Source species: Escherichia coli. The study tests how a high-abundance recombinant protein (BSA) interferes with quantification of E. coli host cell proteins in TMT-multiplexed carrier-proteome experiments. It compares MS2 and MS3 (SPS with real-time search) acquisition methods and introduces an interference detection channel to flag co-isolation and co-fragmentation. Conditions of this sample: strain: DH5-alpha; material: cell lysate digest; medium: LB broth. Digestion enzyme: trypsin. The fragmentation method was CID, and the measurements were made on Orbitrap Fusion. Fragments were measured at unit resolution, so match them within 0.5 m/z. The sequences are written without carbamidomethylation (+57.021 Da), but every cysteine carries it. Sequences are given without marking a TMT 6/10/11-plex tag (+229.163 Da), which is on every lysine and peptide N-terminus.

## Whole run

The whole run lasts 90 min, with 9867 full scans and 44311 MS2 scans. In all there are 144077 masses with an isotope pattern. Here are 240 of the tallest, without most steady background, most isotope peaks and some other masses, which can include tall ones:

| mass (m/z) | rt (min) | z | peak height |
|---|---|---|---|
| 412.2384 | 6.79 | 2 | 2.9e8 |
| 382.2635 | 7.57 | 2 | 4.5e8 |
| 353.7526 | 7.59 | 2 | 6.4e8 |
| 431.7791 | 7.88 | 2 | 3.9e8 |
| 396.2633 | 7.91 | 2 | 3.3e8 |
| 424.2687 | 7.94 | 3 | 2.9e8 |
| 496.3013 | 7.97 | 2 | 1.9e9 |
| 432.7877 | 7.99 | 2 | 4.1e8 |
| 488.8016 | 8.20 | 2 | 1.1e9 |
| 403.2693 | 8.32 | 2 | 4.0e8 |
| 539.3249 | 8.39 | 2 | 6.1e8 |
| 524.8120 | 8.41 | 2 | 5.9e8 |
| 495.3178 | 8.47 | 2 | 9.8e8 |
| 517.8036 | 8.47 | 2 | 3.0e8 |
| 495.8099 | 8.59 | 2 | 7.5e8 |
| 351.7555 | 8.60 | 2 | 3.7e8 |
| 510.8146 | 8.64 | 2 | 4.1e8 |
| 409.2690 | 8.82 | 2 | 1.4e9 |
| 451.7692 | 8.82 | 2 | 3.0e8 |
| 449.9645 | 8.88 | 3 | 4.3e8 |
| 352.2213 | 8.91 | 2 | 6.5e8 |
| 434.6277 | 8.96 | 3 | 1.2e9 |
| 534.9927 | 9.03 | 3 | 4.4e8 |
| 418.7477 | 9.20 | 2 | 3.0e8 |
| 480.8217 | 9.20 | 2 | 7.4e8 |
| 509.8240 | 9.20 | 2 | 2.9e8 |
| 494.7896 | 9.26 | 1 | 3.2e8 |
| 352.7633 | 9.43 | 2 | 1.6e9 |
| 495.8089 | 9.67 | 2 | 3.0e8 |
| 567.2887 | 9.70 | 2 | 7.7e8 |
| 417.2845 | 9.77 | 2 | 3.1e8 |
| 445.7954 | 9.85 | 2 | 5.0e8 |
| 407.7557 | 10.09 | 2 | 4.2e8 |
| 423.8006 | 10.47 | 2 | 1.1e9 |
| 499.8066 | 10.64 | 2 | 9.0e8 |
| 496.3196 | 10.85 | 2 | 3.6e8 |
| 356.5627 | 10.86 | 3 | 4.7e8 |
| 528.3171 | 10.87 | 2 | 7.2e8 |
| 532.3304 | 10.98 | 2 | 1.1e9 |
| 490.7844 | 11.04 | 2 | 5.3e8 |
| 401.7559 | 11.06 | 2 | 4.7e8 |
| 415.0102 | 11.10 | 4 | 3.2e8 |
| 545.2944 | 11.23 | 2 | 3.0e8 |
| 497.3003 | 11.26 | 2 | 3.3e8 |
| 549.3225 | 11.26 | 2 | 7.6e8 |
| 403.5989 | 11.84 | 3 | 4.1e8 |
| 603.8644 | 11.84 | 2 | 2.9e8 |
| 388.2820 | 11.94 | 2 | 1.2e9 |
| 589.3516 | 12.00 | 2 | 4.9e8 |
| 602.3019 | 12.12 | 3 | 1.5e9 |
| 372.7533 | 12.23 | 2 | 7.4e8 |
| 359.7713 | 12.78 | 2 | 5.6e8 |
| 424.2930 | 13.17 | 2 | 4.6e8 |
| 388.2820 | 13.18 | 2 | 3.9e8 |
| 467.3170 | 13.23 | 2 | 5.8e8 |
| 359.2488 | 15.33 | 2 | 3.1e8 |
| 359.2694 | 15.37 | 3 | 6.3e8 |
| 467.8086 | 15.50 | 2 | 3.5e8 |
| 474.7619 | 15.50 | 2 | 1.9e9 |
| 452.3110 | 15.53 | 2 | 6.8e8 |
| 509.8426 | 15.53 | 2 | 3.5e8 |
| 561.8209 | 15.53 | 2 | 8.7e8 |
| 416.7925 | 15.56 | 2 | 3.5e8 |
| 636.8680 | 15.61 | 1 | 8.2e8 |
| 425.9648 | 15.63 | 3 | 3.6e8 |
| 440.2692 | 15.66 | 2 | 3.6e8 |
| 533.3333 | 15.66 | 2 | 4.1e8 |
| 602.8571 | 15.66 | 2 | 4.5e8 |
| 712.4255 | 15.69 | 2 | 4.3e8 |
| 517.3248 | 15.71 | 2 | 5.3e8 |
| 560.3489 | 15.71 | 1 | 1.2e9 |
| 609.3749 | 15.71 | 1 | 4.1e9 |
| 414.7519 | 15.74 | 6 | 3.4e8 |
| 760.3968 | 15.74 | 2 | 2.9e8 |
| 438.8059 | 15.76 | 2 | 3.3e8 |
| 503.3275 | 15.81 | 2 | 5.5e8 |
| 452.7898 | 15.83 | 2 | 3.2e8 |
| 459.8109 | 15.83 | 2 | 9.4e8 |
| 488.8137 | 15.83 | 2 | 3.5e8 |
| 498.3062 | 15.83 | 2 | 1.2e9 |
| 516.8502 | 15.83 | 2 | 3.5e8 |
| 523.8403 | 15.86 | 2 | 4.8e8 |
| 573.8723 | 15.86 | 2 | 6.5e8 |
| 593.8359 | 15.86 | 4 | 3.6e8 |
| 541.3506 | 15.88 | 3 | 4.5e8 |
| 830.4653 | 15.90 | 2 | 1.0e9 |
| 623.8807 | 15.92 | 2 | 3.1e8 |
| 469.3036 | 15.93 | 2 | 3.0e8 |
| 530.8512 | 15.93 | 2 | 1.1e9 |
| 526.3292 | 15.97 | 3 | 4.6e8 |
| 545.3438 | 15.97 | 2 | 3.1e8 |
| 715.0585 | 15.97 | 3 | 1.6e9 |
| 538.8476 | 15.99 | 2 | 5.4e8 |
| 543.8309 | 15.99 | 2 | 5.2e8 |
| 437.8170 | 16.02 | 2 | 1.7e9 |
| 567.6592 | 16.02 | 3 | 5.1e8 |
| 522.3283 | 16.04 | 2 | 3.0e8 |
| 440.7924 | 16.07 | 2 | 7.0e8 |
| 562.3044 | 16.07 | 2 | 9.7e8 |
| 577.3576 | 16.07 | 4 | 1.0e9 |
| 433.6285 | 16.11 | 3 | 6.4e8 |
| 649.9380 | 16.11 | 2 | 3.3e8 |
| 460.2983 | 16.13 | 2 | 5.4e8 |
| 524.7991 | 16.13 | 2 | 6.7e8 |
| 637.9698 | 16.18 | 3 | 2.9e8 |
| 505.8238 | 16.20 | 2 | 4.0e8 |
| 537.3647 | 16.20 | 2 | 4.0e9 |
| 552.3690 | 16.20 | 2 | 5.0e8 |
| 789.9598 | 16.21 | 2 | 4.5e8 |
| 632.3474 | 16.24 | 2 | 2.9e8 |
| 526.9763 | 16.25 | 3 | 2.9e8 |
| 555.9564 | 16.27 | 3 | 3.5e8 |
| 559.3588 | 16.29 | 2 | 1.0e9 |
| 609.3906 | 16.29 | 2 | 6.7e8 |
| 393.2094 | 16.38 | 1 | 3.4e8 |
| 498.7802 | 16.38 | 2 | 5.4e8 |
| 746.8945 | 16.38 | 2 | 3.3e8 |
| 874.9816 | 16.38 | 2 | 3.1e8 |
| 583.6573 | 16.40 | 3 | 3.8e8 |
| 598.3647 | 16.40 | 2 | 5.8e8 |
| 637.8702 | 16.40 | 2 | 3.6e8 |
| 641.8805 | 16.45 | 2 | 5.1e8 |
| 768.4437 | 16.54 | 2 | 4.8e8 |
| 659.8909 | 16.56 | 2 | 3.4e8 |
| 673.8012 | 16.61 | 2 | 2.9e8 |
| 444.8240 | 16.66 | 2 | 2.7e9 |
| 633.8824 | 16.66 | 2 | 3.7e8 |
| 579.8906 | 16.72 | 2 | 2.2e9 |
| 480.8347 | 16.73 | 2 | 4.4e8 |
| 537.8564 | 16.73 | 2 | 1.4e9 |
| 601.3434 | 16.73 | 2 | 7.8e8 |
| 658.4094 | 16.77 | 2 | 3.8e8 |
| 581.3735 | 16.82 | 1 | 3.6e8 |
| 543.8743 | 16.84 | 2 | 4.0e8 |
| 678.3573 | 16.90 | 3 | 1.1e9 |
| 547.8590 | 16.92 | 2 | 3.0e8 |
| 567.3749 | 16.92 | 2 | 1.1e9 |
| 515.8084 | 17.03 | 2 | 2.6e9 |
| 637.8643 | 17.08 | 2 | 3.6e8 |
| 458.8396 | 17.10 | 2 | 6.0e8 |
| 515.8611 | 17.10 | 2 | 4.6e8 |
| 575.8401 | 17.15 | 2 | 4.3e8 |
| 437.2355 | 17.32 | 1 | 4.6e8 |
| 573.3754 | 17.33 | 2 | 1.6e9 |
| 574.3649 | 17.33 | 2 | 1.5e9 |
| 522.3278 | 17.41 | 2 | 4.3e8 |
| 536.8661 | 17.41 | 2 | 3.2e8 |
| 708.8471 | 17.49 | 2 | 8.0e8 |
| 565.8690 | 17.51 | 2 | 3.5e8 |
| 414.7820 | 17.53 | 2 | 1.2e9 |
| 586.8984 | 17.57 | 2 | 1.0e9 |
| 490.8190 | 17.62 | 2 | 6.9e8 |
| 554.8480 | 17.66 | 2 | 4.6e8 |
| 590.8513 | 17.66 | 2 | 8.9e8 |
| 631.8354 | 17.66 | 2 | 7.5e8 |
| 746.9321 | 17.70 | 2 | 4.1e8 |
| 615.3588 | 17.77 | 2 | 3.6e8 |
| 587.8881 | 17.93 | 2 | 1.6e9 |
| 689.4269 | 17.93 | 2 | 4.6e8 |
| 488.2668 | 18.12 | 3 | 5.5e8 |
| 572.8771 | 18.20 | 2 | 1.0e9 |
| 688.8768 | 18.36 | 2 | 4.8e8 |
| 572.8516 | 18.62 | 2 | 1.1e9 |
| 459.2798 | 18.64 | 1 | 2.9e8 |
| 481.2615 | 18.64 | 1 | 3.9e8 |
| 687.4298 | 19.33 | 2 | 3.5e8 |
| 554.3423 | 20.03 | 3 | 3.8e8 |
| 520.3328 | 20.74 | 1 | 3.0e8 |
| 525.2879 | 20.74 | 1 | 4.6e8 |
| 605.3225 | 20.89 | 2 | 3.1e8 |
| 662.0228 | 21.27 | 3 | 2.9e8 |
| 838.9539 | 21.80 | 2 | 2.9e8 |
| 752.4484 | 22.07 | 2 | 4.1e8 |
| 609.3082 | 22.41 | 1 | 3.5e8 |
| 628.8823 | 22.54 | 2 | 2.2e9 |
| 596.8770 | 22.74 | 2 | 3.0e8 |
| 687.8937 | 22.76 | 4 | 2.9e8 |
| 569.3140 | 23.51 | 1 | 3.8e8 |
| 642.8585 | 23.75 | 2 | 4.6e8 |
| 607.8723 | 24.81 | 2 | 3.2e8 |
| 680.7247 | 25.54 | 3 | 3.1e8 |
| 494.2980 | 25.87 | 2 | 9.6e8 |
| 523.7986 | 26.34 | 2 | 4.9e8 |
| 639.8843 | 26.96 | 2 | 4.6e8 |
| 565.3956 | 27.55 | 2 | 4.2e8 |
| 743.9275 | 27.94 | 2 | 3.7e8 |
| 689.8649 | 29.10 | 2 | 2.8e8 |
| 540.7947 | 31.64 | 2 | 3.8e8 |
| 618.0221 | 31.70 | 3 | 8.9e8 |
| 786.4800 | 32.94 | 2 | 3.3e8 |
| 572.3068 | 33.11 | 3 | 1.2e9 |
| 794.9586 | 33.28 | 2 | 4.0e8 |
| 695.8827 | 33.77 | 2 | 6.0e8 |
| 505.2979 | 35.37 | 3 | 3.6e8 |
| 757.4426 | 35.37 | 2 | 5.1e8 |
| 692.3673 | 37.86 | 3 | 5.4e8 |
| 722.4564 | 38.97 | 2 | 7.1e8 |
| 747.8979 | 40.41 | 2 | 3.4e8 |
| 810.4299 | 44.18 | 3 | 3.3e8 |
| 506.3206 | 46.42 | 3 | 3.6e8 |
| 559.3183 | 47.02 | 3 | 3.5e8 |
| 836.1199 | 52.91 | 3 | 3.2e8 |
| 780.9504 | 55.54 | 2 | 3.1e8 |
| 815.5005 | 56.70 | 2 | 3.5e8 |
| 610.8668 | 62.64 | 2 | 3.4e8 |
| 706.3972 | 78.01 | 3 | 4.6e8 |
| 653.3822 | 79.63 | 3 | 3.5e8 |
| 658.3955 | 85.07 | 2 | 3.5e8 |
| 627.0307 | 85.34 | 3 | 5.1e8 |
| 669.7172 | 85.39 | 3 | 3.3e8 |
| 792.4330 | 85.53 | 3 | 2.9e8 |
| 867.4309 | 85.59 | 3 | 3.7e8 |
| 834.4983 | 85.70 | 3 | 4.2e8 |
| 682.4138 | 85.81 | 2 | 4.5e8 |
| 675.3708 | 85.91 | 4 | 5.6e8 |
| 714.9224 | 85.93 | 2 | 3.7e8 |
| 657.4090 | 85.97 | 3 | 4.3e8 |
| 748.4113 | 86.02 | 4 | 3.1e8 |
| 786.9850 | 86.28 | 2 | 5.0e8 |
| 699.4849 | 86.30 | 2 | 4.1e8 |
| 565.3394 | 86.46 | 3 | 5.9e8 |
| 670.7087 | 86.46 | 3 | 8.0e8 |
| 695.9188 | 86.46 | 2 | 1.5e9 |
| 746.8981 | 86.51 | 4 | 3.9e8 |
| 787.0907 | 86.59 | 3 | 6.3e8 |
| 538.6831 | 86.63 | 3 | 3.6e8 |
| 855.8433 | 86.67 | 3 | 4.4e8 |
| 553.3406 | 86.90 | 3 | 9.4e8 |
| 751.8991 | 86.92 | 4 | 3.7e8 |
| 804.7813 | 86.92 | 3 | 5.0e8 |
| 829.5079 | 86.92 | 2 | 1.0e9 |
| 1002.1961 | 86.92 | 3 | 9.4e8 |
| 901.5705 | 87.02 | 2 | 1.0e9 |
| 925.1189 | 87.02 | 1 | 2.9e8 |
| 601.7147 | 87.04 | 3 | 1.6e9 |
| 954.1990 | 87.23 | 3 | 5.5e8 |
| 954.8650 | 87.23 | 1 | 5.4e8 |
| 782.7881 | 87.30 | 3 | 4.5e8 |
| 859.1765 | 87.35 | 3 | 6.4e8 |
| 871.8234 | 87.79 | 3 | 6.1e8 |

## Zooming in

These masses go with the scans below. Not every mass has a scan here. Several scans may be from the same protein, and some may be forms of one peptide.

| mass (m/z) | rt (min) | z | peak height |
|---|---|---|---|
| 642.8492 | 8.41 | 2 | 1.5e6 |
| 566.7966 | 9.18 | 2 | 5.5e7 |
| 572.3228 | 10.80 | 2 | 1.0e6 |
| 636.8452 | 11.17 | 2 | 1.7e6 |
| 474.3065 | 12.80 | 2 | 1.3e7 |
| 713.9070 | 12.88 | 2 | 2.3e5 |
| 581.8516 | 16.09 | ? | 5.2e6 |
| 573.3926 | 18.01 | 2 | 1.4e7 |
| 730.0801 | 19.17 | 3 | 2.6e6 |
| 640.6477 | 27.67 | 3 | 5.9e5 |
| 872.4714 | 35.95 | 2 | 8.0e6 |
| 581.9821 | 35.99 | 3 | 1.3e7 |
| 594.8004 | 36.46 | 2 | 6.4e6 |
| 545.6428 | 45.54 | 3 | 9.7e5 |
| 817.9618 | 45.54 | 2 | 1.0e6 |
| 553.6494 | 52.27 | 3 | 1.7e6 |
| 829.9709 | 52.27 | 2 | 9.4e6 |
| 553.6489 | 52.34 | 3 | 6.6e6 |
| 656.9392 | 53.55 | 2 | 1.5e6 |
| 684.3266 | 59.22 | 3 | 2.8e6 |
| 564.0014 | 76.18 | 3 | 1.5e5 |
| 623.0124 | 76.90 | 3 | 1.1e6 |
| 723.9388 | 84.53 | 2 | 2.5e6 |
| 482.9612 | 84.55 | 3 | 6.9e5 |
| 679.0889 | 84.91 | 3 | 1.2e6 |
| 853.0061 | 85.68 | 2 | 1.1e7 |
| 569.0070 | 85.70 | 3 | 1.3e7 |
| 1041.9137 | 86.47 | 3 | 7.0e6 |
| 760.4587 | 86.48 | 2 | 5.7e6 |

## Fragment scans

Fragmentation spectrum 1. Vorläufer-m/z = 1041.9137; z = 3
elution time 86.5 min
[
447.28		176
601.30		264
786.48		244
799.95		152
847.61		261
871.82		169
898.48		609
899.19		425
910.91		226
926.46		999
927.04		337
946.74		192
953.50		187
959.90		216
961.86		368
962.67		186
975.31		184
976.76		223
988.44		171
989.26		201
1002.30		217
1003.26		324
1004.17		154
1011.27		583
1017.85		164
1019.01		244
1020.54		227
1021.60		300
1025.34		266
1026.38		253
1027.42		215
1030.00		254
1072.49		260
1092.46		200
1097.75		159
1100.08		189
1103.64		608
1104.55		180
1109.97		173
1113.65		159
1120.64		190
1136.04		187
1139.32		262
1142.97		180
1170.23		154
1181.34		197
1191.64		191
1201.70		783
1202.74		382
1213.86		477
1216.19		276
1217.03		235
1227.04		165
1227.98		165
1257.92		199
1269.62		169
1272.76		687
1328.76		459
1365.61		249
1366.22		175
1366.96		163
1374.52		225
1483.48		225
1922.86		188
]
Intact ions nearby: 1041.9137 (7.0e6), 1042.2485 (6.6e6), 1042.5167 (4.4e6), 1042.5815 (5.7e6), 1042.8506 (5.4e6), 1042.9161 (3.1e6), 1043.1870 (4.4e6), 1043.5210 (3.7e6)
Putative peptide: MAQILDTTPQPAQNIAPSAVIDATAK
Confidence in the match: probable
Source protein: UDP-3-O-(3-hydroxymyristoyl)glucosamine N-acyltransferase (lpxD, P65323)
Assigned peaks: 447.28 is y2, 786.48 is b5, 847.61 is y6, 898.48 is y16^2, 926.46 is b15^2, 946.74 is y7, 961.86 is b16^2, 1011.27 is y18^2, 1103.64 is b8, 1104.55 is b8+i, 1139.32 is b20^2, 1201.70 is y10, 1202.74 is y10+i, 1272.76 is y11, 1328.76 is b10

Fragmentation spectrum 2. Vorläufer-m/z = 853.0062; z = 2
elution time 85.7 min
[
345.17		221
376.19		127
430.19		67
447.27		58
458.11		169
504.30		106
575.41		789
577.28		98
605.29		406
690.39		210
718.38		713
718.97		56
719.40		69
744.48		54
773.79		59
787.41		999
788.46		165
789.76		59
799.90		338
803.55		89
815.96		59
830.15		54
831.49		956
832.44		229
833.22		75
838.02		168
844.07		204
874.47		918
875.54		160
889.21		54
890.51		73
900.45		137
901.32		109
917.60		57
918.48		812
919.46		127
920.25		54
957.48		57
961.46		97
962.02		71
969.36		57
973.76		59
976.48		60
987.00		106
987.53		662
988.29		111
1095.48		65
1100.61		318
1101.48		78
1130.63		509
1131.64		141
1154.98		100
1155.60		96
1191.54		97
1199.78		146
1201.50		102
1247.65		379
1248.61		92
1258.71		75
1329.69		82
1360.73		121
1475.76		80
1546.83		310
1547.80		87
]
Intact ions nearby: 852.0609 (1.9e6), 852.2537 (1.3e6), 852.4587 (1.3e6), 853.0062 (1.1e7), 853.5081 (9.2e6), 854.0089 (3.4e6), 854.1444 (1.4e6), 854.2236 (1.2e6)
Putative peptide: DIFLLSPDAGAK
Confidence in the match: probable
Assigned peaks: 345.17 is b1, 376.19 is y1, 447.27 is y2, 458.11 is b2, 504.30 is y3, 575.41 is y4, 577.28 is a3, 605.29 is b3, 690.39 is y5, 718.38 is b4, 787.41 is y6, 788.46 is y6+i, 803.55 is a5, 831.49 is b5, 832.44 is b5+i, 844.07 is precursor-H2O^2, 874.47 is y7, 875.54 is y7+i, 890.51 is a6, 900.45 is b6-H2O, 918.48 is b6, 919.46 is b6+i, 987.53 is y8, 1100.61 is y9, 1101.48 is y9+i, 1130.63 is b8, 1131.64 is b8+i, 1201.50 is b9, 1247.65 is y10, 1248.61 is y10+i, 1258.71 is b10, 1329.69 is b11, 1360.73 is y11

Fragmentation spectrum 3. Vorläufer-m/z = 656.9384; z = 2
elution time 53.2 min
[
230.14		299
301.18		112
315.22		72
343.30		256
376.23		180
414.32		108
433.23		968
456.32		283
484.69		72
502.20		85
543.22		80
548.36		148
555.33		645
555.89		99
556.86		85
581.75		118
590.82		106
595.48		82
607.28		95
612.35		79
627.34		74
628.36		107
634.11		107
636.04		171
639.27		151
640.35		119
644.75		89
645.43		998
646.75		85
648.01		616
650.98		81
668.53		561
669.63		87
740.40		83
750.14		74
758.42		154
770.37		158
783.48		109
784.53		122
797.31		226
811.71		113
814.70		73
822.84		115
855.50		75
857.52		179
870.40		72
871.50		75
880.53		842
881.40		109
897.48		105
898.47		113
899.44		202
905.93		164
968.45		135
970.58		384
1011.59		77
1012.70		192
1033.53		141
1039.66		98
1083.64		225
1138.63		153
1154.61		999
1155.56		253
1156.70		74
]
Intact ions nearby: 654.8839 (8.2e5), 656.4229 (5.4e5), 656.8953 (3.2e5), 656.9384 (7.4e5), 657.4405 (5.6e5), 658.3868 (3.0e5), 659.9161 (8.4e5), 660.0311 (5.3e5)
Putative peptide: IIVIPN[Deamidated]GK
Confidence in the match: secure
Source protein: Small-conductance mechanosensitive channel (mscS, P0C0S2)
Assigned peaks: 315.22 is a1, 343.30 is b1, 376.23 is y1, 433.23 is y2, 456.32 is b2, 548.36 is y3, 555.33 is b3, 627.34 is y4-H2O, 628.36 is y4-NH3, 645.43 is y4, 648.01 is precursor-H2O^2, 668.53 is b4, 669.63 is b4+i, 758.42 is y5, 857.52 is y6, 880.53 is b6, 881.40 is b6+i, 970.58 is y7

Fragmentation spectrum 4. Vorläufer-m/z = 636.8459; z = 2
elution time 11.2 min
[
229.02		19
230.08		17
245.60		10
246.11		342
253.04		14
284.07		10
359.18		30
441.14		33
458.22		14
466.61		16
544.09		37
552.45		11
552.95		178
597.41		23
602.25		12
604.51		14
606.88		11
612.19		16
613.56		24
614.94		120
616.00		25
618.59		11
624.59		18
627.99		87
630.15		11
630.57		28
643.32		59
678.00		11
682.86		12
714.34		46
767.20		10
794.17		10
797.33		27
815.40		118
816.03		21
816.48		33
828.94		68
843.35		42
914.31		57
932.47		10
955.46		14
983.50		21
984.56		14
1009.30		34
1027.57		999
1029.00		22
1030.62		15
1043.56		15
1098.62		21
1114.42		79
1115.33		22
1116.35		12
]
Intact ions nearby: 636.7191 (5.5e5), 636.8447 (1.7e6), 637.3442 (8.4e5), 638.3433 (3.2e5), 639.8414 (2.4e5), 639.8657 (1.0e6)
Putative peptide: EANVATPDAR
Confidence in the match: secure
Source protein: 6,7-dimethyl-8-ribityllumazine synthase (ribH, P61717)
Assigned peaks: 246.11 is y2, 359.18 is b1, 441.14 is y4-NH3, 458.22 is y4, 627.99 is precursor-H2O^2, 643.32 is b4, 714.34 is b5, 797.33 is b6-H2O, 815.40 is b6, 843.35 is y8, 914.31 is y9, 1027.57 is b8, 1098.62 is b9

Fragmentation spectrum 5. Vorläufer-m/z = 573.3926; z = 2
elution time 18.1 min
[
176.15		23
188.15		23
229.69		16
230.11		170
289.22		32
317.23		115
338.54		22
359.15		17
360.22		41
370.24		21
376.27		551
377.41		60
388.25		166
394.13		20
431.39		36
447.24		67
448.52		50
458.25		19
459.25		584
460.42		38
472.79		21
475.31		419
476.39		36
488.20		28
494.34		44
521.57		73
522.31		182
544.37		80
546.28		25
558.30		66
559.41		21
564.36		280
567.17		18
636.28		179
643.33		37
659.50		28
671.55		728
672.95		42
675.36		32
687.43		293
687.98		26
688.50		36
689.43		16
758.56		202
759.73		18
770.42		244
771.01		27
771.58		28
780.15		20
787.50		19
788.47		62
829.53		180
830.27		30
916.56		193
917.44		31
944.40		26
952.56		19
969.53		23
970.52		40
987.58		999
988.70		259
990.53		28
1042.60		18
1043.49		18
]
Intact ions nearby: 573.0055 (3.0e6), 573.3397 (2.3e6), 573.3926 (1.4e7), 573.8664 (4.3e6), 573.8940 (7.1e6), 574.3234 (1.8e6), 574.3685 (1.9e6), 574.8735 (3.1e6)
Putative peptide: SAALVVK
Confidence in the match: probable
Source protein: UDP-3-O-(3-hydroxymyristoyl)glucosamine N-acyltransferase (lpxD, P65323)
Assigned peaks: 289.22 is a1, 317.23 is b1, 360.22 is a2, 370.24 is b2-H2O, 376.27 is y1, 377.41 is y1+i, 388.25 is b2, 431.39 is a3, 459.25 is b3, 460.42 is b3+i, 475.31 is y2, 476.39 is y2+i, 544.37 is a4, 564.36 is precursor-H2O^2, 671.55 is b5, 687.43 is y4, 758.56 is y5, 759.73 is y5+i, 770.42 is b6, 829.53 is y6

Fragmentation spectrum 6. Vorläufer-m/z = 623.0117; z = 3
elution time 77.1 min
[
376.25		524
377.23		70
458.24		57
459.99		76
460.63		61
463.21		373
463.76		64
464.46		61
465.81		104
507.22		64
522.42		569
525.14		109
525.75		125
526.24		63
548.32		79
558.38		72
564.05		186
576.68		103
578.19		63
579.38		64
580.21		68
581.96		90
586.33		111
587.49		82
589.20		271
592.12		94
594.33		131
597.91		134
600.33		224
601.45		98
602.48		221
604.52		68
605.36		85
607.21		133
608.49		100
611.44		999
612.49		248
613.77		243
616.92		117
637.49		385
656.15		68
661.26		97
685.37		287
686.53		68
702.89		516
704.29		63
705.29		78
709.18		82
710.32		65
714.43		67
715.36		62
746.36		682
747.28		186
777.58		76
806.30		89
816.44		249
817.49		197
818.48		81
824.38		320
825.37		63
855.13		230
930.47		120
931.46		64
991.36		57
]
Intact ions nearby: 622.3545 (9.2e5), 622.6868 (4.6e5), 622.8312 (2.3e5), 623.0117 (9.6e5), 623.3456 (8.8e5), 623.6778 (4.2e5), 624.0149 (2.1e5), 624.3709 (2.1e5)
Putative peptide: TAALVMNIDDMSK
Confidence in the match: secure
Source protein: UDP-3-O-(3-hydroxymyristoyl)glucosamine N-acyltransferase (lpxD, P65323)
Assigned peaks: 376.25 is y1, 377.23 is y1+i, 463.21 is y2, 465.81 is b7^2, 522.42 is b8^2, 558.38 is a4, 586.33 is b4, 594.33 is y3, 616.92 is precursor-H2O^3, 637.49 is b10^2, 685.37 is b5, 686.53 is b5+i, 702.89 is b11^2, 746.36 is b12^2, 816.44 is b6, 824.38 is y5, 825.37 is y5+i, 930.47 is b7, 931.46 is b7+i

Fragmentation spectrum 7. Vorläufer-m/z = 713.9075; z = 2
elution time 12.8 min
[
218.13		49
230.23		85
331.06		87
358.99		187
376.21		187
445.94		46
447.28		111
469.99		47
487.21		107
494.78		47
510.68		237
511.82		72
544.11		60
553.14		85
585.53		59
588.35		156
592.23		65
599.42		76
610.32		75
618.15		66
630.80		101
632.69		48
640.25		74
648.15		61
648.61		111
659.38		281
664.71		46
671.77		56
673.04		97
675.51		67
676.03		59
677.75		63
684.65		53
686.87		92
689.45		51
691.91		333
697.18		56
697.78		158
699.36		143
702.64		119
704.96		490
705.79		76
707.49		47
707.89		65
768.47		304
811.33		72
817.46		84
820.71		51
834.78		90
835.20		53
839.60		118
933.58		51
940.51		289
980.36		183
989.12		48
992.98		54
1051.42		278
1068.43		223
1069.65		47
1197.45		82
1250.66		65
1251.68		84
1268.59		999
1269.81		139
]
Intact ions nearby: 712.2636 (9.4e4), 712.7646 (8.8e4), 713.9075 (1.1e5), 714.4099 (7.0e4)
Putative peptide: EQTAGTYAK
Confidence in the match: secure
Source protein: Uncharacterized protein YcjY (ycjY, P76049)
Assigned peaks: 331.06 is a1, 358.99 is b1, 376.21 is y1, 447.28 is y2, 487.21 is b2, 588.35 is b3, 592.23 is y3-H2O, 610.32 is y3, 659.38 is b4, 699.36 is b5-NH3, 704.96 is precursor-H2O^2, 768.47 is y5, 817.46 is b6, 839.60 is y6, 940.51 is y7, 980.36 is b7, 1051.42 is b8, 1068.43 is y8

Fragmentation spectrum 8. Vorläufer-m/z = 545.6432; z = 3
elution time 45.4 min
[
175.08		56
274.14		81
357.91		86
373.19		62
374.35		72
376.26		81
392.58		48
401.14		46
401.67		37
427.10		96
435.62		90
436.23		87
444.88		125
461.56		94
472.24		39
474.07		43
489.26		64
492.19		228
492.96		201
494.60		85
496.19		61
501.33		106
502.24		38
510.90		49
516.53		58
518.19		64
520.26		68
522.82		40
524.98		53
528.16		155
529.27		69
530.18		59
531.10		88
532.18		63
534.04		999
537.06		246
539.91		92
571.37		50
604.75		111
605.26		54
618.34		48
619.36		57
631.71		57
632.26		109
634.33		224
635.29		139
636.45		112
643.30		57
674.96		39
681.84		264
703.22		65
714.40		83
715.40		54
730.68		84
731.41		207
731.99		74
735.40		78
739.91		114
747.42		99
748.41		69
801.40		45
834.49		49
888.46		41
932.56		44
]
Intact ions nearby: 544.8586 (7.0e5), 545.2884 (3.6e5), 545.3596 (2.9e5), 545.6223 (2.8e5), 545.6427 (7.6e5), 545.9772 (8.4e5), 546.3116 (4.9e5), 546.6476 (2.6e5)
Putative peptide: NELGASSINFVVR
Confidence in the match: secure
Source protein: Small-conductance mechanosensitive channel (mscS, P0C0S2)
Assigned peaks: 175.08 is y1, 274.14 is y2, 357.91 is b5^2, 373.19 is y3, 374.35 is y6^2, 444.88 is b7^2, 461.56 is y8^2, 501.33 is b8^2, 520.26 is y4, 539.91 is precursor-H2O^3, 632.26 is b10^2, 634.33 is y5, 643.30 is b4, 681.84 is b11^2, 714.40 is b5, 747.42 is y6, 801.40 is b6, 834.49 is y7, 888.46 is b7

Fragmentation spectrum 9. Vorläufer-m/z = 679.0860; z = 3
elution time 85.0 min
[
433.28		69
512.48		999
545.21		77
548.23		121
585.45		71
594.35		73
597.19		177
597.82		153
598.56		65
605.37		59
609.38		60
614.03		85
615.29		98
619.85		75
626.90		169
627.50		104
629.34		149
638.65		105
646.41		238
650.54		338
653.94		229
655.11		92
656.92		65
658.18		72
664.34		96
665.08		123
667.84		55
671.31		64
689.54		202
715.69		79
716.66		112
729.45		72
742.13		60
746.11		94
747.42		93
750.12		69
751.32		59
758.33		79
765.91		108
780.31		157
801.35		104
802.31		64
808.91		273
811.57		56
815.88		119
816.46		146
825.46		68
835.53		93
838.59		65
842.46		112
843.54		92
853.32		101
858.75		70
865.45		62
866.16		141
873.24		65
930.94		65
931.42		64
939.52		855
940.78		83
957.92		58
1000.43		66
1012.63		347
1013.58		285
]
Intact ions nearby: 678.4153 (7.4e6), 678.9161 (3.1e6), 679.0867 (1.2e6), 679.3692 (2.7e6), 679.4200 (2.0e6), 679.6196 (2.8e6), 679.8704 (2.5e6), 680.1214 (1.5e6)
Putative peptide: TGKYDAVIALGTVIR
Confidence in the match: secure
Source protein: 6,7-dimethyl-8-ribityllumazine synthase (ribH, P61717)
Assigned peaks: 512.48 is b5^2, 545.21 is y5, 597.82 is b7^2, 653.94 is b8^2, 689.54 is b9^2, 729.45 is y7, 746.11 is b10^2, 842.46 is y8, 853.32 is y14^2, 1012.63 is y10, 1013.58 is y10+i

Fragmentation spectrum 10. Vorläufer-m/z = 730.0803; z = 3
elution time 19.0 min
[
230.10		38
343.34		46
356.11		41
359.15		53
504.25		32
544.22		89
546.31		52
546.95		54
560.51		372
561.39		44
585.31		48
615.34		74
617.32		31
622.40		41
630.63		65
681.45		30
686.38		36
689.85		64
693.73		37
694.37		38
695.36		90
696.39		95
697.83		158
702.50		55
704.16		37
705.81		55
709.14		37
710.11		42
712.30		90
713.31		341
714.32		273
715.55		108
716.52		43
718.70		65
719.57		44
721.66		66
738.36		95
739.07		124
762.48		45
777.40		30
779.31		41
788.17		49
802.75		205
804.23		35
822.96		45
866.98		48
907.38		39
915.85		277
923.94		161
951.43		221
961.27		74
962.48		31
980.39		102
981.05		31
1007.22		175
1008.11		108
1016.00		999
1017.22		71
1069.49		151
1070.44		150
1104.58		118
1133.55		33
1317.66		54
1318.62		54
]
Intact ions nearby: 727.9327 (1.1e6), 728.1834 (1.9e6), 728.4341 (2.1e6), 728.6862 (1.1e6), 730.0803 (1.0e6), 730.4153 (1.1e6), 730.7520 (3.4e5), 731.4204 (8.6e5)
Putative peptide: LNSAFKPSGDQPEAIR
Confidence in the match: secure
Source protein: UvrABC system protein B (uvrB, P0A8F9)
Assigned peaks: 343.34 is b1, 359.15 is y3, 544.22 is b3, 560.51 is b6^2, 585.31 is y5, 615.34 is b4, 695.36 is y6-H2O, 696.39 is y6-NH3, 713.31 is y6, 738.36 is b10^2, 762.48 is b5, 802.75 is b11^2, 822.96 is y13^2, 915.85 is b13^2, 923.94 is y15^2, 951.43 is b14^2, 1069.49 is y10

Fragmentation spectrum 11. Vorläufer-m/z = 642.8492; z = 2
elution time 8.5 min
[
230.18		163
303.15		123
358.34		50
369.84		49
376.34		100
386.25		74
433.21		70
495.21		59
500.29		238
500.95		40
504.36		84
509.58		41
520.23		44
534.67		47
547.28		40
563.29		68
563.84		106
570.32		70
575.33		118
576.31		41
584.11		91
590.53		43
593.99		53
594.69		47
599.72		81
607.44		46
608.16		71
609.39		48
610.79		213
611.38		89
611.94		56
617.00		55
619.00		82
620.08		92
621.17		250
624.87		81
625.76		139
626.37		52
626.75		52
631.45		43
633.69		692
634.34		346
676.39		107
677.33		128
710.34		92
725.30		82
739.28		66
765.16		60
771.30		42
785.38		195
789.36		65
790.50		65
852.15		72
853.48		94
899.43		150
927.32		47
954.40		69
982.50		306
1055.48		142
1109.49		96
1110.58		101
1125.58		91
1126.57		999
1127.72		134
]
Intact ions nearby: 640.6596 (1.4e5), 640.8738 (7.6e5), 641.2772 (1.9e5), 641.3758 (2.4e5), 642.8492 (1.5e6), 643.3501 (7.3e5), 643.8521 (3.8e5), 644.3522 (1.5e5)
Putative peptide: GVNPQQEQR
Confidence in the match: secure
Source protein: Lipoprotein-releasing system transmembrane protein LolE (lolE, P75958)
Assigned peaks: 303.15 is y2, 358.34 is a2, 386.25 is b2, 500.29 is b3, 633.69 is precursor-H2O^2, 725.30 is b5, 785.38 is y6, 853.48 is b6, 899.43 is y7, 982.50 is b7, 1110.58 is b8

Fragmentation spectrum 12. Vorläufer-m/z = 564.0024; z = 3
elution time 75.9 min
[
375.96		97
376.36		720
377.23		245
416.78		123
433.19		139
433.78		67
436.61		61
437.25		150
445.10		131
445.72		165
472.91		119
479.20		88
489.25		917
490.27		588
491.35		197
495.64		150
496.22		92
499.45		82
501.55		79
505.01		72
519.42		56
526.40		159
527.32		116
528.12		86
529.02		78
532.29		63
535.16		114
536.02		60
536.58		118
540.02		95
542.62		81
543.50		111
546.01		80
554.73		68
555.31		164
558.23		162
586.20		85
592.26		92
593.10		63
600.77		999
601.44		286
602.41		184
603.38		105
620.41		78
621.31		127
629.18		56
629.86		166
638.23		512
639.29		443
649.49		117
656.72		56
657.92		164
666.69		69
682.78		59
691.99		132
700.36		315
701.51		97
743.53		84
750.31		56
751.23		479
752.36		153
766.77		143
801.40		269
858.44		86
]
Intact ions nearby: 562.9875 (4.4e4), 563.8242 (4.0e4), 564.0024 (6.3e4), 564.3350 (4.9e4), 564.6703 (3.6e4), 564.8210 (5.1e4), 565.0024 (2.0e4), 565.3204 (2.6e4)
Putative peptide: MLIITGPNMGGK
Confidence in the match: probable
Source protein: DNA mismatch repair protein MutS (mutS, Q9S6P8)
Assigned peaks: 376.36 is y1, 377.23 is y1+i, 416.78 is y6^2, 433.19 is y2, 445.10 is y7^2, 490.27 is y3, 491.35 is y3+i, 495.64 is y8^2, 535.16 is b8^2, 558.23 is precursor-H2O^3, 600.77 is b9^2, 620.41 is b10-H2O^2, 621.31 is y4, 629.18 is b10^2, 657.92 is b11^2, 700.36 is b4, 701.51 is b4+i, 801.40 is b5, 858.44 is b6

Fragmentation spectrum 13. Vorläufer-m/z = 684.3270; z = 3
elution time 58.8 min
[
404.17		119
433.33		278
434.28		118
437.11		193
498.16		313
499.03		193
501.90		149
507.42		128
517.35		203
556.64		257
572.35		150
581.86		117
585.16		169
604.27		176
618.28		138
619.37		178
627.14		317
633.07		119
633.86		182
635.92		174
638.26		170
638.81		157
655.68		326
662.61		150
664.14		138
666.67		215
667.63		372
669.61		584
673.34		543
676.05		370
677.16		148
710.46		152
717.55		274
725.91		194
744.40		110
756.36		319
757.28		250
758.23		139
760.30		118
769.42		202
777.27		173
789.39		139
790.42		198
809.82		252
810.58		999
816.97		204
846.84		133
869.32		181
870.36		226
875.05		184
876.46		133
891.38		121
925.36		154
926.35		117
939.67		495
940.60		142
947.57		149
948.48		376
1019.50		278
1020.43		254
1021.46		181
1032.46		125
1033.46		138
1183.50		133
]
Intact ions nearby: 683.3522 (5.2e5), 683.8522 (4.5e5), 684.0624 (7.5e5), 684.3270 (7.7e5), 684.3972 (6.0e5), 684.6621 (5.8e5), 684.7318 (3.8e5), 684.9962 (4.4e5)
Putative peptide: MAEDLTEYLEEHGER
Confidence in the match: secure
Source protein: UvrABC system protein B (uvrB, P0A8F9)
Assigned peaks: 404.17 is a2, 498.16 is y4, 627.14 is y5, 676.05 is b4, 677.16 is b4+i, 756.36 is y6, 777.27 is b11^2, 789.39 is b5, 810.58 is y13^2, 869.32 is y7, 1019.50 is b7, 1032.46 is y8

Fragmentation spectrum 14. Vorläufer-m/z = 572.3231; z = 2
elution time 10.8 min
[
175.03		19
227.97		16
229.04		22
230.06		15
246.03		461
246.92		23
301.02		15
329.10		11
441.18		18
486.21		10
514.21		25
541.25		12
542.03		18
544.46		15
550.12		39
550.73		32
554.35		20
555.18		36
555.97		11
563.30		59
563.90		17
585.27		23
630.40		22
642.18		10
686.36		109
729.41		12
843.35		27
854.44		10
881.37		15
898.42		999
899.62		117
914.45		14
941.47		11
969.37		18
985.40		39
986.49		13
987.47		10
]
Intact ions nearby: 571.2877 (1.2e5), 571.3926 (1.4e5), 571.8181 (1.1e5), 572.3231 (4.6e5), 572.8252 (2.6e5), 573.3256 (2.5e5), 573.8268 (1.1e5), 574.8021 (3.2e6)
Compared with scan 4, this peptide measures about 129.05 Da lighter. Shared peaks include that scan's y2 and y8. Shifted by that mass: scan 4's b4 to 514.21 (b3 here), b5 to 585.27 (b4 here), b6 to 686.36 (b5 here), b8 to 898.42 (b7 here).
Putative peptide: ANVATPDAR
Confidence in the match: secure
Source protein: 6,7-dimethyl-8-ribityllumazine synthase (ribH, P61717)
Assigned peaks: 175.03 is y1, 229.04 is y2-NH3, 246.03 is y2, 514.21 is b3, 563.30 is precursor-H2O^2, 585.27 is b4, 630.40 is y6, 686.36 is b5, 843.35 is y8, 898.42 is b7, 899.62 is b7+i

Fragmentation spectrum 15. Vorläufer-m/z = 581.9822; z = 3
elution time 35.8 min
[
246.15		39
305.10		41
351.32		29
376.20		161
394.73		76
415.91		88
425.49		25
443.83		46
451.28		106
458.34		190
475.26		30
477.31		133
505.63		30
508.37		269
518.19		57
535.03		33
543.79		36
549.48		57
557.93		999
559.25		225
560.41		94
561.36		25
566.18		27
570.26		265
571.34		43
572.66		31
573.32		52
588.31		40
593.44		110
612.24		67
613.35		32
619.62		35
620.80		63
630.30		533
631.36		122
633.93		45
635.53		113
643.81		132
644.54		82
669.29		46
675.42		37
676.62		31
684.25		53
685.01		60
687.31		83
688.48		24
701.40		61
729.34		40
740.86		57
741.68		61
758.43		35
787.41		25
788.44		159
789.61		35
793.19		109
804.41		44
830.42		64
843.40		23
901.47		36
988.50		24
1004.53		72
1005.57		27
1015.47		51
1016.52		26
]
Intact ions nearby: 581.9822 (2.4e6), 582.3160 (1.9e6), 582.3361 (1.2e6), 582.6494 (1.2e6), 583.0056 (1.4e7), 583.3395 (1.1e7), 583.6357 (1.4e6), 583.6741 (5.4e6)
Against scan 4, the neutral mass is about 471.25 Da heavier. The peaks in common include that scan's y2 and y8. Shifted by that mass: that scan's b1 to 830.42 (b5 here).
Putative peptide: MNIIEANVATPDAR
Confidence in the match: secure
Source protein: 6,7-dimethyl-8-ribityllumazine synthase (ribH, P61717)
Assigned peaks: 246.15 is y2, 415.91 is b5^2, 451.28 is b6^2, 475.26 is b2, 508.37 is b7^2, 557.93 is b8^2, 559.25 is y5, 560.41 is y5+i, 588.31 is b3, 593.44 is b9^2, 630.30 is y6, 631.36 is y6+i, 635.53 is y12^2, 643.81 is b10^2, 701.40 is b4, 729.34 is y7, 830.42 is b5, 843.40 is y8, 901.47 is b6, 1015.47 is b7, 1016.52 is b7+i

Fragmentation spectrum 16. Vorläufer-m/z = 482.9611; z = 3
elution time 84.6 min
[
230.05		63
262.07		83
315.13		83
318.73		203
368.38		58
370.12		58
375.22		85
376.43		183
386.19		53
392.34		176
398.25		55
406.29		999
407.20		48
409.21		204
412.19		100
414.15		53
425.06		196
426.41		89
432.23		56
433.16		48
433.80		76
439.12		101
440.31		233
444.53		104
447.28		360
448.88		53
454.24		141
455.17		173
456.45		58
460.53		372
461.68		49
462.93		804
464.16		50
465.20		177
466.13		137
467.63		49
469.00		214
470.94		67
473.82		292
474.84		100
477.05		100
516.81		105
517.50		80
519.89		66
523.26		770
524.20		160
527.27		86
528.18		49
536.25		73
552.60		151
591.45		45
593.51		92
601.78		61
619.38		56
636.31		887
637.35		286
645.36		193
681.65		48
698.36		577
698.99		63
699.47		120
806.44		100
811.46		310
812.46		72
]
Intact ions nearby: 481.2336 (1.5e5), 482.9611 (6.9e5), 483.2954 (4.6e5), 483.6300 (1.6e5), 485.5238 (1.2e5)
Putative peptide: IIAGNIINFSR
Confidence in the match: secure
Source protein: Small-conductance mechanosensitive channel (mscS, P0C0S2)
Assigned peaks: 262.07 is y2 or y4^2, 318.73 is y5^2, 375.22 is y6^2, 406.29 is b6^2, 409.21 is y3, 432.23 is y7^2, 456.45 is b2, 460.53 is y8^2, 462.93 is b7^2, 477.05 is precursor-H2O^3, 519.89 is b8^2, 523.26 is y4, 524.20 is y4+i, 527.27 is b3, 593.51 is b9^2, 636.31 is y5, 637.35 is y5+i, 698.36 is b5, 811.46 is b6, 812.46 is b6+i

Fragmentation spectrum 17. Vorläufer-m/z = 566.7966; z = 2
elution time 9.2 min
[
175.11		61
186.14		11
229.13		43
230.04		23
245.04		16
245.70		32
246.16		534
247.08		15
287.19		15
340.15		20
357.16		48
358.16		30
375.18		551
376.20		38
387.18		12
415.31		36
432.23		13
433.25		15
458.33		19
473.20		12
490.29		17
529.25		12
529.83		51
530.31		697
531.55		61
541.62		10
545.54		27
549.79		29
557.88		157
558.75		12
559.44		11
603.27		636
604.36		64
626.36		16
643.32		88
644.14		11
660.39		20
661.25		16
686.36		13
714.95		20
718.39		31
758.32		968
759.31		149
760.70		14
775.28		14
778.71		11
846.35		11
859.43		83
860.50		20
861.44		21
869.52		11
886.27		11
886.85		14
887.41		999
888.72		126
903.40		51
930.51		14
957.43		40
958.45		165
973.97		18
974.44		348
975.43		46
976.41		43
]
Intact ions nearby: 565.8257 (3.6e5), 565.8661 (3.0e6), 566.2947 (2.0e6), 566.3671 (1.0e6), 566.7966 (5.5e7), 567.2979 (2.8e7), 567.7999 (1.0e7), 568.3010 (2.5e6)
Putative peptide: GQDLDEAR
Confidence in the match: secure
Source protein: ATP synthase epsilon chain (atpC, P58646)
Assigned peaks: 175.11 is y1, 229.13 is y2-NH3, 245.70 is y4^2, 246.16 is y2, 357.16 is y3-H2O, 375.18 is y3, 376.20 is y3+i, 415.31 is b2, 530.31 is b3, 557.88 is precursor-H2O^2, 603.27 is y5, 604.36 is y5+i, 643.32 is b4, 644.14 is b4+i, 718.39 is y6, 758.32 is b5, 759.31 is b5+i, 859.43 is a6, 887.41 is b6, 958.45 is b7

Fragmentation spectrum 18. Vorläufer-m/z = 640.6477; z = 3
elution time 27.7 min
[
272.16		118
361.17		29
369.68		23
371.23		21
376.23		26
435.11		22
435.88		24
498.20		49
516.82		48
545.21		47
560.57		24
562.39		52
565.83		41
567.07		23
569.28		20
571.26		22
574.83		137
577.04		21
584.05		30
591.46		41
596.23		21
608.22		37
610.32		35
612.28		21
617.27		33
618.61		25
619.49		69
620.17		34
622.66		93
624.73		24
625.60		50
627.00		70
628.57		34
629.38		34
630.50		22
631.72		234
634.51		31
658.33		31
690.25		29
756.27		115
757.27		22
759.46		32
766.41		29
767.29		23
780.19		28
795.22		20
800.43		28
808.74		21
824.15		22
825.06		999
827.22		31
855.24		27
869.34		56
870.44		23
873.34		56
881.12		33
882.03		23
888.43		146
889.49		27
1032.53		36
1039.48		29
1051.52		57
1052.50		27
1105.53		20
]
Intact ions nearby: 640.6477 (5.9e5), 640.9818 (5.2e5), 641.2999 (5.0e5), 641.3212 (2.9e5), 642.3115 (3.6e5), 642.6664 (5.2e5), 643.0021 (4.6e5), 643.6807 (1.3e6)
Compared with scan 13, the neutral mass is about 131.04 Da lighter. Recurring here: scan 13's y4, y6, y7 and y8. Shifted by that mass: scan 13's b4 to 545.21 (b3 here), b5 to 658.33 (b4 here), b7 to 888.43 (b6 here).
Putative peptide: AEDLTEYLEEHGER
Confidence in the match: secure
Source protein: UvrABC system protein B (uvrB, P0A8F9)
Assigned peaks: 361.17 is y3, 498.20 is y4, 516.82 is y8^2, 545.21 is b3, 622.66 is y10-H2O^2, 631.72 is y10^2, 658.33 is b4, 756.27 is y6, 757.27 is y6+i, 759.46 is b5, 869.34 is y7, 873.34 is b13^2, 888.43 is b6, 889.49 is b6+i, 1032.53 is y8, 1051.52 is b7, 1052.50 is b7+i

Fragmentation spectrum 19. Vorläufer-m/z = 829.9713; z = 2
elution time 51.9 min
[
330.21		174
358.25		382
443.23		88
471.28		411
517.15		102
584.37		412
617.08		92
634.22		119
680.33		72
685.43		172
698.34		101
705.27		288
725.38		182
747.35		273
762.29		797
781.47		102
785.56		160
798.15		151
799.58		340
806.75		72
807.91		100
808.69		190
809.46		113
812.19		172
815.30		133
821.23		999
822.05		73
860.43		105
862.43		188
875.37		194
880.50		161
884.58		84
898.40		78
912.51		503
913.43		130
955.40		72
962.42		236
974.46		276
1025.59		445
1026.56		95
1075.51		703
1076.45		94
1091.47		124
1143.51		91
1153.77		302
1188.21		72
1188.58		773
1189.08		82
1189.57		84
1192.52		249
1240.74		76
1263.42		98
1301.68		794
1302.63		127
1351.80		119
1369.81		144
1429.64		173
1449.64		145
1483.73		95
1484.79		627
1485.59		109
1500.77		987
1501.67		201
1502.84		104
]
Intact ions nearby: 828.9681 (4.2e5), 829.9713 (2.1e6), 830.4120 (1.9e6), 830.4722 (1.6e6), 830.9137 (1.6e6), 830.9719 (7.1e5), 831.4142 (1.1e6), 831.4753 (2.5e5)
Putative peptide: QILTNIIQSEDR
Confidence in the match: secure
Source protein: Small-conductance mechanosensitive channel (mscS, P0C0S2)
Assigned peaks: 330.21 is a1, 358.25 is b1, 443.23 is a2, 471.28 is b2, 584.37 is b3, 634.22 is y5, 685.43 is b4, 747.35 is y6, 781.47 is b5-H2O, 799.58 is b5, 821.23 is precursor-H2O^2, 860.43 is y7, 884.58 is a6, 912.51 is b6, 913.43 is b6+i, 974.46 is y8, 1025.59 is b7, 1026.56 is b7+i, 1075.51 is y9, 1076.45 is y9+i, 1153.77 is b8, 1188.58 is y10, 1240.74 is b9, 1301.68 is y11, 1302.63 is y11+i, 1351.80 is b10-H2O, 1369.81 is b10, 1484.79 is b11

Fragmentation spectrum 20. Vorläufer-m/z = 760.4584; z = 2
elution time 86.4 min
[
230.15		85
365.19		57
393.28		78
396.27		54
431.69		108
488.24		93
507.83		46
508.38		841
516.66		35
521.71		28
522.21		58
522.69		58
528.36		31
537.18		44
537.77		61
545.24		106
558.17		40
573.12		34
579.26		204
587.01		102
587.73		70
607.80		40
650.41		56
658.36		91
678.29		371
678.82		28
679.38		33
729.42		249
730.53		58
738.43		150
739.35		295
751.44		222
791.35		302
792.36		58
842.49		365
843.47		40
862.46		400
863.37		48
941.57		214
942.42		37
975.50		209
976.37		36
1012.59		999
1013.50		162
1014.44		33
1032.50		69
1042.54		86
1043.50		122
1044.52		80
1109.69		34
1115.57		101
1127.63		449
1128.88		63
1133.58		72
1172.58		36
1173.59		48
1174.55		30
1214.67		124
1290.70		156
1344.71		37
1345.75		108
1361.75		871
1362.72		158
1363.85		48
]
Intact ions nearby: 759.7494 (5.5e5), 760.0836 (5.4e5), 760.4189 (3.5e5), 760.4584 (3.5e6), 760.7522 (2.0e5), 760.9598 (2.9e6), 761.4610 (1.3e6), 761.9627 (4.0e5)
Relative to scan 9, this peptide measures about 515.33 Da lighter. Shared peaks include scan 9's y5, y7, y8 and y10.
Putative peptide: YDAVIALGTVIR
Confidence in the match: secure
Source protein: 6,7-dimethyl-8-ribityllumazine synthase (ribH, P61717)
Assigned peaks: 393.28 is b1, 488.24 is y4, 508.38 is b2, 528.36 is y5-NH3, 545.24 is y5, 579.26 is b3, 650.41 is a4, 658.36 is y6, 678.29 is b4, 729.42 is y7, 730.53 is y7+i, 751.44 is precursor-H2O^2, 791.35 is b5, 792.36 is b5+i, 842.49 is y8, 843.47 is y8+i, 862.46 is b6, 863.37 is b6+i, 941.57 is y9, 942.42 is y9+i, 975.50 is b7, 976.37 is b7+i, 1012.59 is y10, 1013.50 is y10+i, 1032.50 is b8, 1109.69 is y11-H2O, 1115.57 is b9-H2O, 1127.63 is y11, 1133.58 is b9, 1214.67 is b10-H2O, 1345.75 is b11

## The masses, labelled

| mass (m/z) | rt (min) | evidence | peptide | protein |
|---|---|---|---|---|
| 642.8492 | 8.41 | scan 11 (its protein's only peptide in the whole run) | GVNPQQEQR | lolE (rests on one peptide) |
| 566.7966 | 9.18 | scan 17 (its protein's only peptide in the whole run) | GQDLDEAR | atpC (rests on one peptide) |
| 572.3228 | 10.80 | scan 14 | ANVATPDAR | ribH |
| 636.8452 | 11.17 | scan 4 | EANVATPDAR | ribH |
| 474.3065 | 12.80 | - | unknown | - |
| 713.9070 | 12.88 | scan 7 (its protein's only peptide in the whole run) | EQTAGTYAK | ycjY (rests on one peptide) |
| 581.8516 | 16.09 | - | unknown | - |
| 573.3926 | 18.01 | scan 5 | SAALVVK | lpxD |
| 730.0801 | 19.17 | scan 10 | LNSAFKPSGDQPEAIR | uvrB |
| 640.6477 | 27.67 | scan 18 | AEDLTEYLEEHGER | uvrB |
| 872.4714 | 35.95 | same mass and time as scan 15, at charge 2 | MNIIEANVATPDAR | ribH |
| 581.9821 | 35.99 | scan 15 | MNIIEANVATPDAR | ribH |
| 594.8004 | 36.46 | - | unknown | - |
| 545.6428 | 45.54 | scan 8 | NELGASSINFVVR | mscS |
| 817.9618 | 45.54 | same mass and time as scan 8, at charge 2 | NELGASSINFVVR | mscS |
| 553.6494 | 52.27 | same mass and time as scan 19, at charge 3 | QILTNIIQSEDR | mscS |
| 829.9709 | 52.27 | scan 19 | QILTNIIQSEDR | mscS |
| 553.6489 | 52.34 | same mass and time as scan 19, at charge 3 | QILTNIIQSEDR | mscS |
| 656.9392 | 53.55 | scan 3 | IIVIPN[Deamidated]GK | mscS |
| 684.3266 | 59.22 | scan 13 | MAEDLTEYLEEHGER | uvrB |
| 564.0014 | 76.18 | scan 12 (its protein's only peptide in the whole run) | MLIITGPNMGGK | mutS (rests on one peptide) |
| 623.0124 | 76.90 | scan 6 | TAALVMNIDDMSK | lpxD |
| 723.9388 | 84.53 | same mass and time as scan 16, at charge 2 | IIAGNIINFSR | mscS |
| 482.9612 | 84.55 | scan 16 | IIAGNIINFSR | mscS |
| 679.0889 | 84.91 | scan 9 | TGKYDAVIALGTVIR | ribH |
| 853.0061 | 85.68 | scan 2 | DIFLLSPDAGAK | - |
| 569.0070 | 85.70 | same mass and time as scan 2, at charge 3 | DIFLLSPDAGAK | - |
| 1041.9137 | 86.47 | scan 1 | MAQILDTTPQPAQNIAPSAVIDATAK | lpxD |
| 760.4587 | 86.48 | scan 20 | YDAVIALGTVIR | ribH |

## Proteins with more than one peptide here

- Scans 1, 5 and 6: 3 peptides of UDP-3-O-(3-hydroxymyristoyl)glucosamine N-acyltransferase (lpxD, P65323). These scans cover residues 71-77, 86-111 and 316-328 of its 341 residues.
- Scans 3, 8, 16 and 19: 4 peptides of Small-conductance mechanosensitive channel (mscS, P0C0S2). These scans cover residues 162-180, 203-214 and 226-238 of its 286 residues.
- Scans 4, 9, 14, 15 and 20: 5 peptides of 6,7-dimethyl-8-ribityllumazine synthase (ribH, P61717). These scans cover residues 1-14 and 70-84 of its 156 residues.
- Scans 10, 13 and 18: 3 peptides of UvrABC system protein B (uvrB, P0A8F9). These scans cover residues 7-22 and 458-472 of its 673 residues.